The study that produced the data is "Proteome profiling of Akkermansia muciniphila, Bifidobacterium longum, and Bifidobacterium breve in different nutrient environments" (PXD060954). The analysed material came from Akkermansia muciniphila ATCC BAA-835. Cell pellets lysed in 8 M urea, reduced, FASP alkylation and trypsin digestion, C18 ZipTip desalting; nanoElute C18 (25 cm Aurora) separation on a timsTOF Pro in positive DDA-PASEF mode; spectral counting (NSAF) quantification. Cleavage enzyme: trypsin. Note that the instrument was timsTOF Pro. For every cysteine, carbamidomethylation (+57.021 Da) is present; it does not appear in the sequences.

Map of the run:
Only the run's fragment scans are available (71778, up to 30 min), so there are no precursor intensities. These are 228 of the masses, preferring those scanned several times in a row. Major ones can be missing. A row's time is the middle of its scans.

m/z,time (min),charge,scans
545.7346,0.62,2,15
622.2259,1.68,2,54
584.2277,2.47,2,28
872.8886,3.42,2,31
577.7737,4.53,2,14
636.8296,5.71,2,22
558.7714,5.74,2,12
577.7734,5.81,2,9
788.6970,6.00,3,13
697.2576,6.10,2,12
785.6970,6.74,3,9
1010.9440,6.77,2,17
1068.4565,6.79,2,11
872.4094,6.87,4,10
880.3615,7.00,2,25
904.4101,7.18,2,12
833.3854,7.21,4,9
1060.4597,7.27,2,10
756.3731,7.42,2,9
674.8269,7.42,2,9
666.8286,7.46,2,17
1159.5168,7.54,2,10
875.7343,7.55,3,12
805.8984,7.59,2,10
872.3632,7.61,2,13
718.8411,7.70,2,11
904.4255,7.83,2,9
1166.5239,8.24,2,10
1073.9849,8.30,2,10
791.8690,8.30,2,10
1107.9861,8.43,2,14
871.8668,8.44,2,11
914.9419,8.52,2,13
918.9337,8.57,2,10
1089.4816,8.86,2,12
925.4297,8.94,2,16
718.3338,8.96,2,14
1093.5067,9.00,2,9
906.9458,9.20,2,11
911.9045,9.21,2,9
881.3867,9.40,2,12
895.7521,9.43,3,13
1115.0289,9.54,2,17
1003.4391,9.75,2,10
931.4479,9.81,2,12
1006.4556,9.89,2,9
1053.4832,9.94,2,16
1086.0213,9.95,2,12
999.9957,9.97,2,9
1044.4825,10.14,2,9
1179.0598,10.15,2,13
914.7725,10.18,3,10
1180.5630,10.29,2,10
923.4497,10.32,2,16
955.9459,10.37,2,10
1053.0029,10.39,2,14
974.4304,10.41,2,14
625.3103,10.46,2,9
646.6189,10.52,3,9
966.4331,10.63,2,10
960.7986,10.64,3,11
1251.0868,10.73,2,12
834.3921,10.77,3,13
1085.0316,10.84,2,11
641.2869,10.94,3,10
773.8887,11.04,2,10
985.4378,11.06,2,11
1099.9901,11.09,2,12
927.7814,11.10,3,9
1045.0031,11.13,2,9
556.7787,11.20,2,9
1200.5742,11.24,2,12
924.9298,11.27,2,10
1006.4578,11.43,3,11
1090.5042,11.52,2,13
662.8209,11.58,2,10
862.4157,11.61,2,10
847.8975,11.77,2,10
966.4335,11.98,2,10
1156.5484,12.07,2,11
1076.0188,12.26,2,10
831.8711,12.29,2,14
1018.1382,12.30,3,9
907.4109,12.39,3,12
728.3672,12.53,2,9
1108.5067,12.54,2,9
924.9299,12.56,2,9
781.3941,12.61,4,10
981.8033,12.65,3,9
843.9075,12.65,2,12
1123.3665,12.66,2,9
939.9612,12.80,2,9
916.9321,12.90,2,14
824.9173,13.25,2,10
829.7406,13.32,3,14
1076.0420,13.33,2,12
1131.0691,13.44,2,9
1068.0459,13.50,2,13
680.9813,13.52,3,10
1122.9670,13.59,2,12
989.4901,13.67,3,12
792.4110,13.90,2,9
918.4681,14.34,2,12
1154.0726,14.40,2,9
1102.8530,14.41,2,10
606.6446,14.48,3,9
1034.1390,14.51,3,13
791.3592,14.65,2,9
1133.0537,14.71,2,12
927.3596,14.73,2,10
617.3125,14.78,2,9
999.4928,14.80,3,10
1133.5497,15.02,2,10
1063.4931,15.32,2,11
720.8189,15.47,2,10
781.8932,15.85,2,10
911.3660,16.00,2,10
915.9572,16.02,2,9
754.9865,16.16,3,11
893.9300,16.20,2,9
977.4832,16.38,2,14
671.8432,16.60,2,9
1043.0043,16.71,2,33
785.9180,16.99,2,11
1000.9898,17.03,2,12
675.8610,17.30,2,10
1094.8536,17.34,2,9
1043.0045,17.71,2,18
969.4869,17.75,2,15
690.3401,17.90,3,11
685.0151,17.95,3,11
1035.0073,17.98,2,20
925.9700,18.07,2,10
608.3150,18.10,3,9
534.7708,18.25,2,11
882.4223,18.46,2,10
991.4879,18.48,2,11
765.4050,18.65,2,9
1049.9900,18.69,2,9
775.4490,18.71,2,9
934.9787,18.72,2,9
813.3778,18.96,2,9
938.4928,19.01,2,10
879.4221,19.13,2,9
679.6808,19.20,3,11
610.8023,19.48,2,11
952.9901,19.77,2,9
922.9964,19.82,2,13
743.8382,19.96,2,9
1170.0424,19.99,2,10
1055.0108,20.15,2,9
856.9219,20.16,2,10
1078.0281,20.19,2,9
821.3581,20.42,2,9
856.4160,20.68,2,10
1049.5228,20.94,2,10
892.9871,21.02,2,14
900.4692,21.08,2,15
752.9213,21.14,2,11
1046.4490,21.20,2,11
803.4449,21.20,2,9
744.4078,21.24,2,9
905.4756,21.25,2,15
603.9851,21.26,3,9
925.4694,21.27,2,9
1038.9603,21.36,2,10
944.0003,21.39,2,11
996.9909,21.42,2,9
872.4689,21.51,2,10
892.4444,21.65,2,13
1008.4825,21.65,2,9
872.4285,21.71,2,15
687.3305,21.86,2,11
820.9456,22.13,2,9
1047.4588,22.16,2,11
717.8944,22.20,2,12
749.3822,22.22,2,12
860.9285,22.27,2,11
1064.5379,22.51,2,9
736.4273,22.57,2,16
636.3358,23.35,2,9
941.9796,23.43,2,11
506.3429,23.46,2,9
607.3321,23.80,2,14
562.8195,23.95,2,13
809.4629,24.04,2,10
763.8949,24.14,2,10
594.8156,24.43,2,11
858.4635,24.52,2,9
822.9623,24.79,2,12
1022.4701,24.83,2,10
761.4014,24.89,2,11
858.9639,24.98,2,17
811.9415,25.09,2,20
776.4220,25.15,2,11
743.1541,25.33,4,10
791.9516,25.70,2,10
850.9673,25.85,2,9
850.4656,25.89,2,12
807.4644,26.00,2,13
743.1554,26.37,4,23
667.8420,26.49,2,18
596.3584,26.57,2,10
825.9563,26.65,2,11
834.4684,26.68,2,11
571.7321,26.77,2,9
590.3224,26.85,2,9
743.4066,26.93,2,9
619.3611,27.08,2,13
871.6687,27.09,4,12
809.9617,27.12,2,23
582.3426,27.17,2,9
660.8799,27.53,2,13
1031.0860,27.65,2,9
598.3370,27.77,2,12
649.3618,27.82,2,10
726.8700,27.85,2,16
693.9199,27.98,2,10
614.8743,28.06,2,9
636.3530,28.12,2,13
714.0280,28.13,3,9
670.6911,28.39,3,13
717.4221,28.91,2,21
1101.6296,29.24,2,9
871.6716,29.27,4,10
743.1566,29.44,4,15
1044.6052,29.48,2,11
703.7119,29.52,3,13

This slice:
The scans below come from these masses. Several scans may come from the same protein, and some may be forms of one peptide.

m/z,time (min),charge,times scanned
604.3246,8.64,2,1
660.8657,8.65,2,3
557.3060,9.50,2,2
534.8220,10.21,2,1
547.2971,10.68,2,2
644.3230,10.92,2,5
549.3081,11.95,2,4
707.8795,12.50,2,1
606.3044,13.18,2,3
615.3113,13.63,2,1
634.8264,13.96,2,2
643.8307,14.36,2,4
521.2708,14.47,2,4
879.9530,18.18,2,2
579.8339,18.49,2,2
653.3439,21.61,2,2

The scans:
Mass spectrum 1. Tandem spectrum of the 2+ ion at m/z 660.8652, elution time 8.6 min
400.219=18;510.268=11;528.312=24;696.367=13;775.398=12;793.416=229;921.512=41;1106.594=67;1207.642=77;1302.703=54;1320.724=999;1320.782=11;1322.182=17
Labelled peaks:
| m/z | ion |
|---|---|
| 510.27 | y4 |
| 696.37 | y6 |
| 793.42 | y7 |
| 921.51 | y8 |
| 1106.59 | y10 |
| 1207.64 | y11 |
| 400.22 | b4 |
| 528.31 | b5 |
| 1320.72 | parent |
Candidate: ITGQKPSVTYAR
ID confidence: 0.99

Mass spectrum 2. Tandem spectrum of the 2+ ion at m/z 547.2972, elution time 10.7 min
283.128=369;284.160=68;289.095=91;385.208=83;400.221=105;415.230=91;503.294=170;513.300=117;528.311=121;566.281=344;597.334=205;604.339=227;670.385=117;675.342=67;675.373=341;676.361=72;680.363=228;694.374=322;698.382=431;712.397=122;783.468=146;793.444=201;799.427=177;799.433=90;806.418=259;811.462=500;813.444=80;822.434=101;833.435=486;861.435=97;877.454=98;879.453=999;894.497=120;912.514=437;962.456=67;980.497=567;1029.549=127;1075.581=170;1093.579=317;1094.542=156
Against scan 1, the neutral mass is about 227.14 Da lighter. Recurring here: scan 1's b4 and b5. Shifted by that mass: that scan's y4 to 283.13 (y2 here), y7 to 566.28 (y5 here), y8 to 694.37 (y6 here), y10 to 879.45 (y8 here), y11 to 980.50 (y9 here).
Labelled peaks:
| m/z | ion |
|---|---|
| 283.13 | y2 |
| 566.28 | y5 |
| 694.37 | y6 |
| 822.43 | y7 |
| 879.45 | y8 |
| 980.50 | y9 |
| 400.22 | b4 |
| 528.31 | b5 |
| 712.40 | b7 |
| 811.46 | b8 |
| 912.51 | b9 |
| 676.36 | y6-H2O |
| 861.44 | y8-H2O |
| 894.50 | b9-H2O |
| 783.47 | a8 |
| 1093.58 | parent |
| 284.16 | int. PSV |
| 385.21 | int. PSVT |
| 415.23 | int. TGQK |
Candidate: ITGQKPSVTY
ID confidence: 0.99

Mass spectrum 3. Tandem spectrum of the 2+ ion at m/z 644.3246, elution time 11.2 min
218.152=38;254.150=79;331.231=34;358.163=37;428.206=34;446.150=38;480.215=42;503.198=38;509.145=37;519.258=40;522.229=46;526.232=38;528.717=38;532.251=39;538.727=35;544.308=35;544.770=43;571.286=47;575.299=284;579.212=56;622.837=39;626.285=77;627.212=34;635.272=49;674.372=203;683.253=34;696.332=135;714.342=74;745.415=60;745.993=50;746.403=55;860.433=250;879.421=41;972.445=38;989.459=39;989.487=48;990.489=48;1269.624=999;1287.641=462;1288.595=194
Labelled peaks:
| m/z | ion |
|---|---|
| 218.15 | y2 |
| 331.23 | y3 |
| 575.30 | y5 |
| 674.37 | y6 |
| 745.42 | y7 |
| 860.43 | y8 |
| 989.49 | y9 |
| 544.77 | y10++ |
| 428.21 | b4 |
| 972.45 | y9-NH3 |
| 571.29 | y11-H2O++ |
| 696.33 | b7-NH3 |
| 1287.64 | parent |
| 358.16 | int. N(+0.98)EI |
| 990.49 | y9 M+1 |
Candidate: QAVEDAVN(+0.98)EIAK
ID confidence: 0.95

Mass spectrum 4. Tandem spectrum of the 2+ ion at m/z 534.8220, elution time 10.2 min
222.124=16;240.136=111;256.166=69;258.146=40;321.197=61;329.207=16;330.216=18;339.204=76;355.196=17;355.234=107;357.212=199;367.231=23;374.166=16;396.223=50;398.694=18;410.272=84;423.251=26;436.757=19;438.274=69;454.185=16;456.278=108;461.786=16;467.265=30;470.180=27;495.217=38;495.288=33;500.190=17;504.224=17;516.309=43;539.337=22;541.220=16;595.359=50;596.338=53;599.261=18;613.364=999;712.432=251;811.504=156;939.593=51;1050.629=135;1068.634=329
Labelled peaks:
| m/z | ion |
|---|---|
| 516.31 | y5 |
| 613.36 | y6 |
| 712.43 | y7 |
| 811.50 | y8 |
| 939.59 | y9 |
| 258.15 | b2 |
| 357.21 | b3 |
| 456.28 | b4 |
| 596.34 | y6-NH3 |
| 461.79 | y9-NH3++ |
| 240.14 | b2-H2O |
| 339.20 | b3-H2O |
| 438.27 | b4-H2O |
| 1068.63 | parent |
| 367.23 | int. VPGL |
| 396.22 | int. PGLQ |
Candidate: EKVVPGLQAK
ID confidence: 0.99

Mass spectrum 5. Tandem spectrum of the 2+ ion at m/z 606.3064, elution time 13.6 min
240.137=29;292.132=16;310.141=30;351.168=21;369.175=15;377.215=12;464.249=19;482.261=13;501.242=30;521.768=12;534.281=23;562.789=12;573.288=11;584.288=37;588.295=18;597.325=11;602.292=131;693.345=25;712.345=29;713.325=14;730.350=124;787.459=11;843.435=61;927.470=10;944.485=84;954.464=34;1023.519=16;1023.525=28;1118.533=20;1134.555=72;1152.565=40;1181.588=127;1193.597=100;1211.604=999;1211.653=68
Labelled peaks:
| m/z | ion |
|---|---|
| 501.24 | y3 |
| 602.29 | y4 |
| 730.35 | y5 |
| 843.44 | y6 |
| 944.49 | y7 |
| 562.79 | y9++ |
| 369.18 | b4 |
| 482.26 | b5 |
| 584.29 | y4-H2O |
| 712.35 | y5-H2O |
| 713.33 | y5-NH3 |
| 1023.53 | y8-H2O |
| 351.17 | b4-H2O |
| 464.25 | b5-H2O |
| 240.14 | a3 |
| 1211.60 | parent |
Candidate: ST(-18.01)PTLQTYYR
ID confidence: 0.80

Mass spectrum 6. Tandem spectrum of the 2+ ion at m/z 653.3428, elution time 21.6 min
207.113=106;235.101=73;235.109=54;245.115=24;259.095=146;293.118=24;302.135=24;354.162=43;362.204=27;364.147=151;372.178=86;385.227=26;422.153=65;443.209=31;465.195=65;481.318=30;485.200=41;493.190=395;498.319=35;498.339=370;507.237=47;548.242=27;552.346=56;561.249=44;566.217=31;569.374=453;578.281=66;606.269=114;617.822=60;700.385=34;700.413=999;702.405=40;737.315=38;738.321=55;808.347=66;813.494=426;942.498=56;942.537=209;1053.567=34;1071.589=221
Labelled peaks:
| m/z | ion |
|---|---|
| 498.34 | y4 |
| 569.37 | y5 |
| 700.41 | y6 |
| 813.49 | y7 |
| 942.54 | y8 |
| 1071.59 | y9 |
| 617.82 | y10++ |
| 235.11 | b2 |
| 364.15 | b3 |
| 493.19 | b4 |
| 606.27 | b5 |
| 737.32 | b6 |
| 808.35 | b7 |
| 481.32 | y4-NH3 |
| 552.35 | y5-NH3 |
| 1053.57 | y9-H2O |
| 207.11 | a2 |
| 465.20 | a4 |
| 578.28 | a5 |
| 422.15 | int. YEE |
Candidate: AYEEIMAPLLR
ID confidence: 0.99

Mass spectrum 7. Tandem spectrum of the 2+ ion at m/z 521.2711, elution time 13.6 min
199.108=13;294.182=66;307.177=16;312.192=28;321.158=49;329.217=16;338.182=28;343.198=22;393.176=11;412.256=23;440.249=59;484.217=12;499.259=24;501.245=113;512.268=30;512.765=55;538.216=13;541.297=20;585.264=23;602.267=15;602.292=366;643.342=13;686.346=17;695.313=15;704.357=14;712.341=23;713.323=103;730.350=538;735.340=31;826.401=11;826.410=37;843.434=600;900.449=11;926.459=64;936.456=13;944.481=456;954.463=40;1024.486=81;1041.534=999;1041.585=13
Labelled peaks:
| m/z | ion |
|---|---|
| 338.18 | y2 |
| 501.25 | y3 |
| 602.29 | y4 |
| 730.35 | y5 |
| 843.43 | y6 |
| 944.48 | y7 |
| 199.11 | b2 |
| 312.19 | b3 |
| 440.25 | b4 |
| 541.30 | b5 |
| 704.36 | b6 |
| 321.16 | y2-NH3 |
| 484.22 | y3-NH3 |
| 585.26 | y4-NH3 |
| 712.34 | y5-H2O |
| 713.32 | y5-NH3 |
| 826.41 | y6-NH3 |
| 294.18 | b3-H2O |
| 686.35 | b6-H2O |
| 412.26 | a4 |
| 512.27 | parent-H2O++ |
| 1041.53 | parent |
| 343.20 | int. TLQ |
| 393.18 | int. QTY |
Candidate: PTLQTYYR
ID confidence: 0.99

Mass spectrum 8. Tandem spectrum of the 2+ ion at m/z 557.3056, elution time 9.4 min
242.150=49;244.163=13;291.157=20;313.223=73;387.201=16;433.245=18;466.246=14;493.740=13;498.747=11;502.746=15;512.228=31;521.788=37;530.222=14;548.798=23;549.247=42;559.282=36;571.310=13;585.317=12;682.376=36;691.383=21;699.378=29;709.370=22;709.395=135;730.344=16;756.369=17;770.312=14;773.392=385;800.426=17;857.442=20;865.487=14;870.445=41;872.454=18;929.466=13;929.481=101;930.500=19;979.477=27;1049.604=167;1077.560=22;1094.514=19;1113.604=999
Labelled peaks:
| m/z | ion |
|---|---|
| 244.16 | y2 |
| 773.39 | y6 |
| 387.20 | y6++ |
| 872.45 | y7 |
| 929.48 | y8 |
| 521.79 | y9++ |
| 242.15 | b3 |
| 870.45 | b8 |
| 709.40 | y6-CH4SO |
| 756.37 | y6-NH3 |
| 865.49 | y8-CH4SO |
| 548.80 | parent-NH3++ |
| 1113.60 | parent |
Candidate: ALGVPM(+15.99)REPK
ID confidence: 0.99

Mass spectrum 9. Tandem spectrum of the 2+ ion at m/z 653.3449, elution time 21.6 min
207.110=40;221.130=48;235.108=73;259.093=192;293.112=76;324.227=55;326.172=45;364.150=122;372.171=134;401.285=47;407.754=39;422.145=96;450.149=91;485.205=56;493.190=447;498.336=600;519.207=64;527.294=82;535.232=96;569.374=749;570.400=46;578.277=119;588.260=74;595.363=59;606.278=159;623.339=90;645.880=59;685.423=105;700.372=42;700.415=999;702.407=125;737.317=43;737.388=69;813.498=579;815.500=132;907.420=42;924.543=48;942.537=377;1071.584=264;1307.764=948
The same precursor as scan 6 and at about the same time. Recurring here: scan 6's b5, b6, y4, y5, y6, y7, y8 and y9.
Labelled peaks:
| m/z | ion |
|---|---|
| 401.29 | y3 |
| 498.34 | y4 |
| 569.37 | y5 |
| 700.42 | y6 |
| 813.50 | y7 |
| 942.54 | y8 |
| 1071.58 | y9 |
| 235.11 | b2 |
| 364.15 | b3 |
| 493.19 | b4 |
| 606.28 | b5 |
| 737.32 | b6 |
| 924.54 | y8-H2O |
| 527.29 | y9-H2O++ |
| 588.26 | b5-H2O |
| 207.11 | a2 |
| 578.28 | a5 |
| 259.09 | int. EE |
| 293.11 | int. YE |
| 324.23 | int. PLL |
Candidate: AYEEIMAPLLR
ID confidence: 0.99

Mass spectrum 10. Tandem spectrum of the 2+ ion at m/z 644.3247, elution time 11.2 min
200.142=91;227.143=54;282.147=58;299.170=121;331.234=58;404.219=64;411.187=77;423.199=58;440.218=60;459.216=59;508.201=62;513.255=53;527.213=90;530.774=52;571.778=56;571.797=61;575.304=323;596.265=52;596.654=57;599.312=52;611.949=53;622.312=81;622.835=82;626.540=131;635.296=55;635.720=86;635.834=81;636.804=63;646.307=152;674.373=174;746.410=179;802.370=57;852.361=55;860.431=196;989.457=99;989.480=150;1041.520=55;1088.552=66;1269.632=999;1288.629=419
The same precursor as scan 3 and at about the same time. Recurring here: that scan's y3, y5, y6, y8 and y9.
Labelled peaks:
| m/z | ion |
|---|---|
| 331.23 | y3 |
| 575.30 | y5 |
| 674.37 | y6 |
| 860.43 | y8 |
| 989.48 | y9 |
| 1088.55 | y10 |
| 299.17 | b3 |
| 571.78 | y11-NH3++ |
| 282.15 | b3-NH3 |
| 411.19 | b4-NH3 |
| 596.27 | b6-H2O |
Candidate: QAVEDAVN(+0.98)EIAK
ID confidence: 0.95

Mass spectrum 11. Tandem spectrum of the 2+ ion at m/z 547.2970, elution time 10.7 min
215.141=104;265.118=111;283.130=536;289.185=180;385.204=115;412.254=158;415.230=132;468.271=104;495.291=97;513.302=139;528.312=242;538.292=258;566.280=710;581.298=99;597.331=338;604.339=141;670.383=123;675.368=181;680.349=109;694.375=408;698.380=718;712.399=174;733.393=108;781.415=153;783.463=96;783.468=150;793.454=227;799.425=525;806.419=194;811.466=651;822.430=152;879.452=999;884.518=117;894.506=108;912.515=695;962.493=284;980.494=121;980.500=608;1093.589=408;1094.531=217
Same precursor as scan 2 and at about the same time. Shared peaks include that scan's b8, b9, y2, y5, y6, y7, y8 and y9.
Labelled peaks:
| m/z | ion |
|---|---|
| 283.13 | y2 |
| 566.28 | y5 |
| 694.38 | y6 |
| 822.43 | y7 |
| 879.45 | y8 |
| 980.50 | y9 |
| 215.14 | b2 |
| 528.31 | b5 |
| 712.40 | b7 |
| 811.47 | b8 |
| 912.52 | b9 |
| 265.12 | y2-H2O |
| 962.49 | y9-H2O |
| 793.45 | b8-H2O |
| 894.51 | b9-H2O |
| 783.47 | a8 |
| 884.52 | a9 |
| 538.29 | parent-H2O++ |
| 1093.59 | parent |
| 385.20 | int. PSVT |
| 412.25 | int. KPSV |
| 415.23 | int. TGQK |
Candidate: ITGQKPSVTY
ID confidence: 0.99

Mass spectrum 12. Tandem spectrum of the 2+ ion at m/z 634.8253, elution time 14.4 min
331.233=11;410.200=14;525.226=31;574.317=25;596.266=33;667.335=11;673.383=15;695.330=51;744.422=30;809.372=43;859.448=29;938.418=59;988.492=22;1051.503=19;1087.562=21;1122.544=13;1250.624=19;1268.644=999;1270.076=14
Labelled peaks: none
Candidate: no reliable match

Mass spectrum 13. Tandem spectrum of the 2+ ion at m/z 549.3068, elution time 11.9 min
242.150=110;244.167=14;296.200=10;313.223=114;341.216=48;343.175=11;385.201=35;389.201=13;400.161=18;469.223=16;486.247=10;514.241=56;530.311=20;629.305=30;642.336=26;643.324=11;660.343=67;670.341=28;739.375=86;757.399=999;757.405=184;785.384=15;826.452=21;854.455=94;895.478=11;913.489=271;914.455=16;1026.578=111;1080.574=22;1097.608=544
Against scan 8, this peptide measures about 16.00 Da lighter. The peaks in common include scan 8's b3 and y2. Moved by the same mass: scan 8's b8 to 854.46, y6 to 757.41, y8 to 913.49.
Labelled peaks:
| m/z | ion |
|---|---|
| 244.17 | y2 |
| 660.34 | y5 |
| 757.41 | y6 |
| 913.49 | y8 |
| 1026.58 | y9 |
| 242.15 | b3 |
| 341.22 | b4 |
| 854.46 | b8 |
| 642.34 | y5-H2O |
| 643.32 | y5-NH3 |
| 895.48 | y8-H2O |
| 313.22 | a4 |
| 1097.61 | parent |
| 385.20 | int. PMR |
| 514.24 | int. PMRE |
Candidate: ALGVPMREPK
ID confidence: 0.99

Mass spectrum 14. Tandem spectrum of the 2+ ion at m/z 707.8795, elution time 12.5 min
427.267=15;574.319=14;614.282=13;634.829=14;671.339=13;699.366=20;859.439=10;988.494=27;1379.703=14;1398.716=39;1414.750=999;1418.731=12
Labelled peaks:
| m/z | ion |
|---|---|
| 574.32 | y5 |
| 988.49 | y9 |
| 427.27 | b4 |
| 671.34 | b6 |
| 634.83 | b12++ |
| 699.37 | parent-NH3++ |
| 1414.75 | parent |
Candidate: KQAVEDAVNEIAK
ID confidence: 0.90

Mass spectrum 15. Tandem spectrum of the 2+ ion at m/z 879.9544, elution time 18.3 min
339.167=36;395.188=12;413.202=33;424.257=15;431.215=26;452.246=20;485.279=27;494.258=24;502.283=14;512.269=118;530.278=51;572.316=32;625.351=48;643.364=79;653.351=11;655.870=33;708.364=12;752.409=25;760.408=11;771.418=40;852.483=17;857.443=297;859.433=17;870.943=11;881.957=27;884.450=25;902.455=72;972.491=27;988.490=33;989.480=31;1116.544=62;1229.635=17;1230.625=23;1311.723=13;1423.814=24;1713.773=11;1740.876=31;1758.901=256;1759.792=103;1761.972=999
Labelled peaks:
| m/z | ion |
|---|---|
| 485.28 | y5 |
| 572.32 | y6 |
| 760.41 | y8 |
| 857.44 | y9 |
| 988.49 | y10 |
| 1116.54 | y11 |
| 1229.64 | y12 |
| 708.36 | y14++ |
| 431.22 | b4 |
| 530.28 | b5 |
| 643.36 | b6 |
| 771.42 | b7 |
| 902.46 | b8 |
| 413.20 | b4-H2O |
| 512.27 | b5-H2O |
| 625.35 | b6-H2O |
| 884.45 | b8-H2O |
| 502.28 | a5 |
| 870.94 | parent-H2O++ |
| 1758.90 | parent |
Candidate: ETLSVIQMPSTSPAAAR
ID confidence: 0.99

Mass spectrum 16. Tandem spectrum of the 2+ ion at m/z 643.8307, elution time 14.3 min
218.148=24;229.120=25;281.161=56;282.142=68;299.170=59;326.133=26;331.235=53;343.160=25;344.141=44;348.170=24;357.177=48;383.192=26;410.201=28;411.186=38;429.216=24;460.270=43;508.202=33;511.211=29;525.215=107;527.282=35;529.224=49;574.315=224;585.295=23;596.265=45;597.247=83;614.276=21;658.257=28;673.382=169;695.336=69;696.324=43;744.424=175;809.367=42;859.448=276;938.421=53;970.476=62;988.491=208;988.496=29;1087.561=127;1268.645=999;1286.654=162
Relative to scan 3, this peptide measures about 0.99 Da lighter. Recurring here: that scan's y2 and y3. Moved by the same mass: that scan's y5 to 574.32, y6 to 673.38, y7 to 744.42, y8 to 859.45, y9 to 988.50.
Labelled peaks:
| m/z | ion |
|---|---|
| 218.15 | y2 |
| 331.24 | y3 |
| 460.27 | y4 |
| 574.32 | y5 |
| 673.38 | y6 |
| 744.42 | y7 |
| 859.45 | y8 |
| 988.50 | y9 |
| 1087.56 | y10 |
| 299.17 | b3 |
| 614.28 | b6 |
| 970.48 | y9-H2O |
| 281.16 | b3-H2O |
| 282.14 | b3-NH3 |
| 410.20 | b4-H2O |
| 411.19 | b4-NH3 |
| 596.27 | b6-H2O |
| 597.25 | b6-NH3 |
| 695.34 | b7-H2O |
| 696.32 | b7-NH3 |
| 809.37 | b8-H2O |
| 938.42 | b9-H2O |
| 1286.65 | parent |
| 229.12 | int. VE |
| 326.13 | int. VED-H2O |
| 343.16 | int. VNE |
| 344.14 | int. VED |
| 357.18 | int. NEI |
Candidate: QAVEDAVNEIAK
ID confidence: 0.99

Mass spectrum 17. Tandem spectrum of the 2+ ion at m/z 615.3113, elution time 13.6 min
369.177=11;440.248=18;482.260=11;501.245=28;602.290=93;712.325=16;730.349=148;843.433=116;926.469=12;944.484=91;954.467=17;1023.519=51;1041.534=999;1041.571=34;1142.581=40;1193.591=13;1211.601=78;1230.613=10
Compared with scan 7, this peptide measures about 188.08 Da heavier. Shared peaks include scan 7's y3, y4, y5, y6 and y7.
Labelled peaks:
| m/z | ion |
|---|---|
| 501.25 | y3 |
| 602.29 | y4 |
| 730.35 | y5 |
| 843.43 | y6 |
| 944.48 | y7 |
| 1041.53 | y8 |
| 1142.58 | y9 |
| 926.47 | y7-H2O |
| 1023.52 | y8-H2O |
| 369.18 | b4-H2O |
| 482.26 | b5-H2O |
| 440.25 | int. PTLQ |
Candidate: STPTLQTYYR
ID confidence: 0.99

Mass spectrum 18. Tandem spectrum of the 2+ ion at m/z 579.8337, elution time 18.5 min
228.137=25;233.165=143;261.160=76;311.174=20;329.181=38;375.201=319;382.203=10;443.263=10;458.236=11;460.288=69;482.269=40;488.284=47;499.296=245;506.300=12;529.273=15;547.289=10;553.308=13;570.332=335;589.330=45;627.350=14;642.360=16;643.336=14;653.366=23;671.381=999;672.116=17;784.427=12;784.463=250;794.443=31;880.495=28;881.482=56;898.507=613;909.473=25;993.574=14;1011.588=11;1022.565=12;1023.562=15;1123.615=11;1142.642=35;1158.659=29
Labelled peaks:
| m/z | ion |
|---|---|
| 499.30 | y4 |
| 570.33 | y5 |
| 671.38 | y6 |
| 784.46 | y7 |
| 898.51 | y8 |
| 1011.59 | y9 |
| 506.30 | y9++ |
| 261.16 | b2 |
| 375.20 | b3 |
| 488.28 | b4 |
| 589.33 | b5 |
| 482.27 | y4-NH3 |
| 553.31 | y5-NH3 |
| 653.37 | y6-H2O |
| 880.50 | y8-H2O |
| 881.48 | y8-NH3 |
| 993.57 | y9-H2O |
| 642.36 | b6-H2O |
| 643.34 | b6-NH3 |
| 233.17 | a2 |
| 460.29 | a4 |
| 1158.66 | parent |
| 329.18 | int. NIT |
Candidate: FINITAPNIR
ID confidence: 0.99

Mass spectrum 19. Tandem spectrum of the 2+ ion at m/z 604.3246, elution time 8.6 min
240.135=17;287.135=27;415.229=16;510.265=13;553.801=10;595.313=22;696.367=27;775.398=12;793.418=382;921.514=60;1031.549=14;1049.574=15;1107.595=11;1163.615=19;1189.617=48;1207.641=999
Against scan 1, the neutral mass is about 113.08 Da lighter. Recurring here: scan 1's y4, y6, y7 and y8. Shifted by that mass: scan 1's b4 to 287.14 (b3 here), b5 to 415.23 (b4 here).
Labelled peaks:
| m/z | ion |
|---|---|
| 510.27 | y4 |
| 696.37 | y6 |
| 793.42 | y7 |
| 921.51 | y8 |
| 1049.57 | y9 |
| 553.80 | y10++ |
| 287.14 | b3 |
| 415.23 | b4 |
| 595.31 | parent-H2O++ |
| 1207.64 | parent |
Candidate: TGQKPSVTYAR
ID confidence: 0.99

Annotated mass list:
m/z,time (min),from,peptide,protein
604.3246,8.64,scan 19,TGQKPSVTYAR,rplE
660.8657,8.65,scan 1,ITGQKPSVTYAR,rplE
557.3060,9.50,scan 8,ALGVPM(+15.99)REPK,rplE
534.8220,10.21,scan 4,EKVVPGLQAK,rplE
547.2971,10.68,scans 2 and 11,ITGQKPSVTY,rplE
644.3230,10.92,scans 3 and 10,QAVEDAVN(+0.98)EIAK,rplE
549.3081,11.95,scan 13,ALGVPMREPK,rplE
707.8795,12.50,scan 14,KQAVEDAVNEIAK,rplE
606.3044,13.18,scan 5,ST(-18.01)PTLQTYYR (uncertain),"rplE, if the peptide is right"
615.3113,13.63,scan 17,STPTLQTYYR,rplE
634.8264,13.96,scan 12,unlabelled,-
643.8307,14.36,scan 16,QAVEDAVNEIAK,rplE
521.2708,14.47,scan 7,PTLQTYYR,rplE
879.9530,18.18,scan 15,ETLSVIQMPSTSPAAAR,Uracil-DNA glycosylase superfamily (B2UPH3)
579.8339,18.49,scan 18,FINITAPNIR,rplE
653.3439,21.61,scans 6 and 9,AYEEIMAPLLR,Uracil-DNA glycosylase superfamily (B2UPH3)

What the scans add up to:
- Scans 1, 2, 3, 4, 7, 8, 10, 11, 13, 14, 16, 17, 18 and 19: 10 peptides of Large ribosomal subunit protein uL5 (rplE, B2UQM3). These scans cover residues 2-21, 49-73, 105-114 and 174-183 of its 193 residues. Scan 5 may belong here too.
- Scans 6, 9 and 15: 2 peptides of Uracil-DNA glycosylase superfamily (Amuc_0613, B2UPH3). These scans cover residues 131-147 and 156-166 of its 171 residues.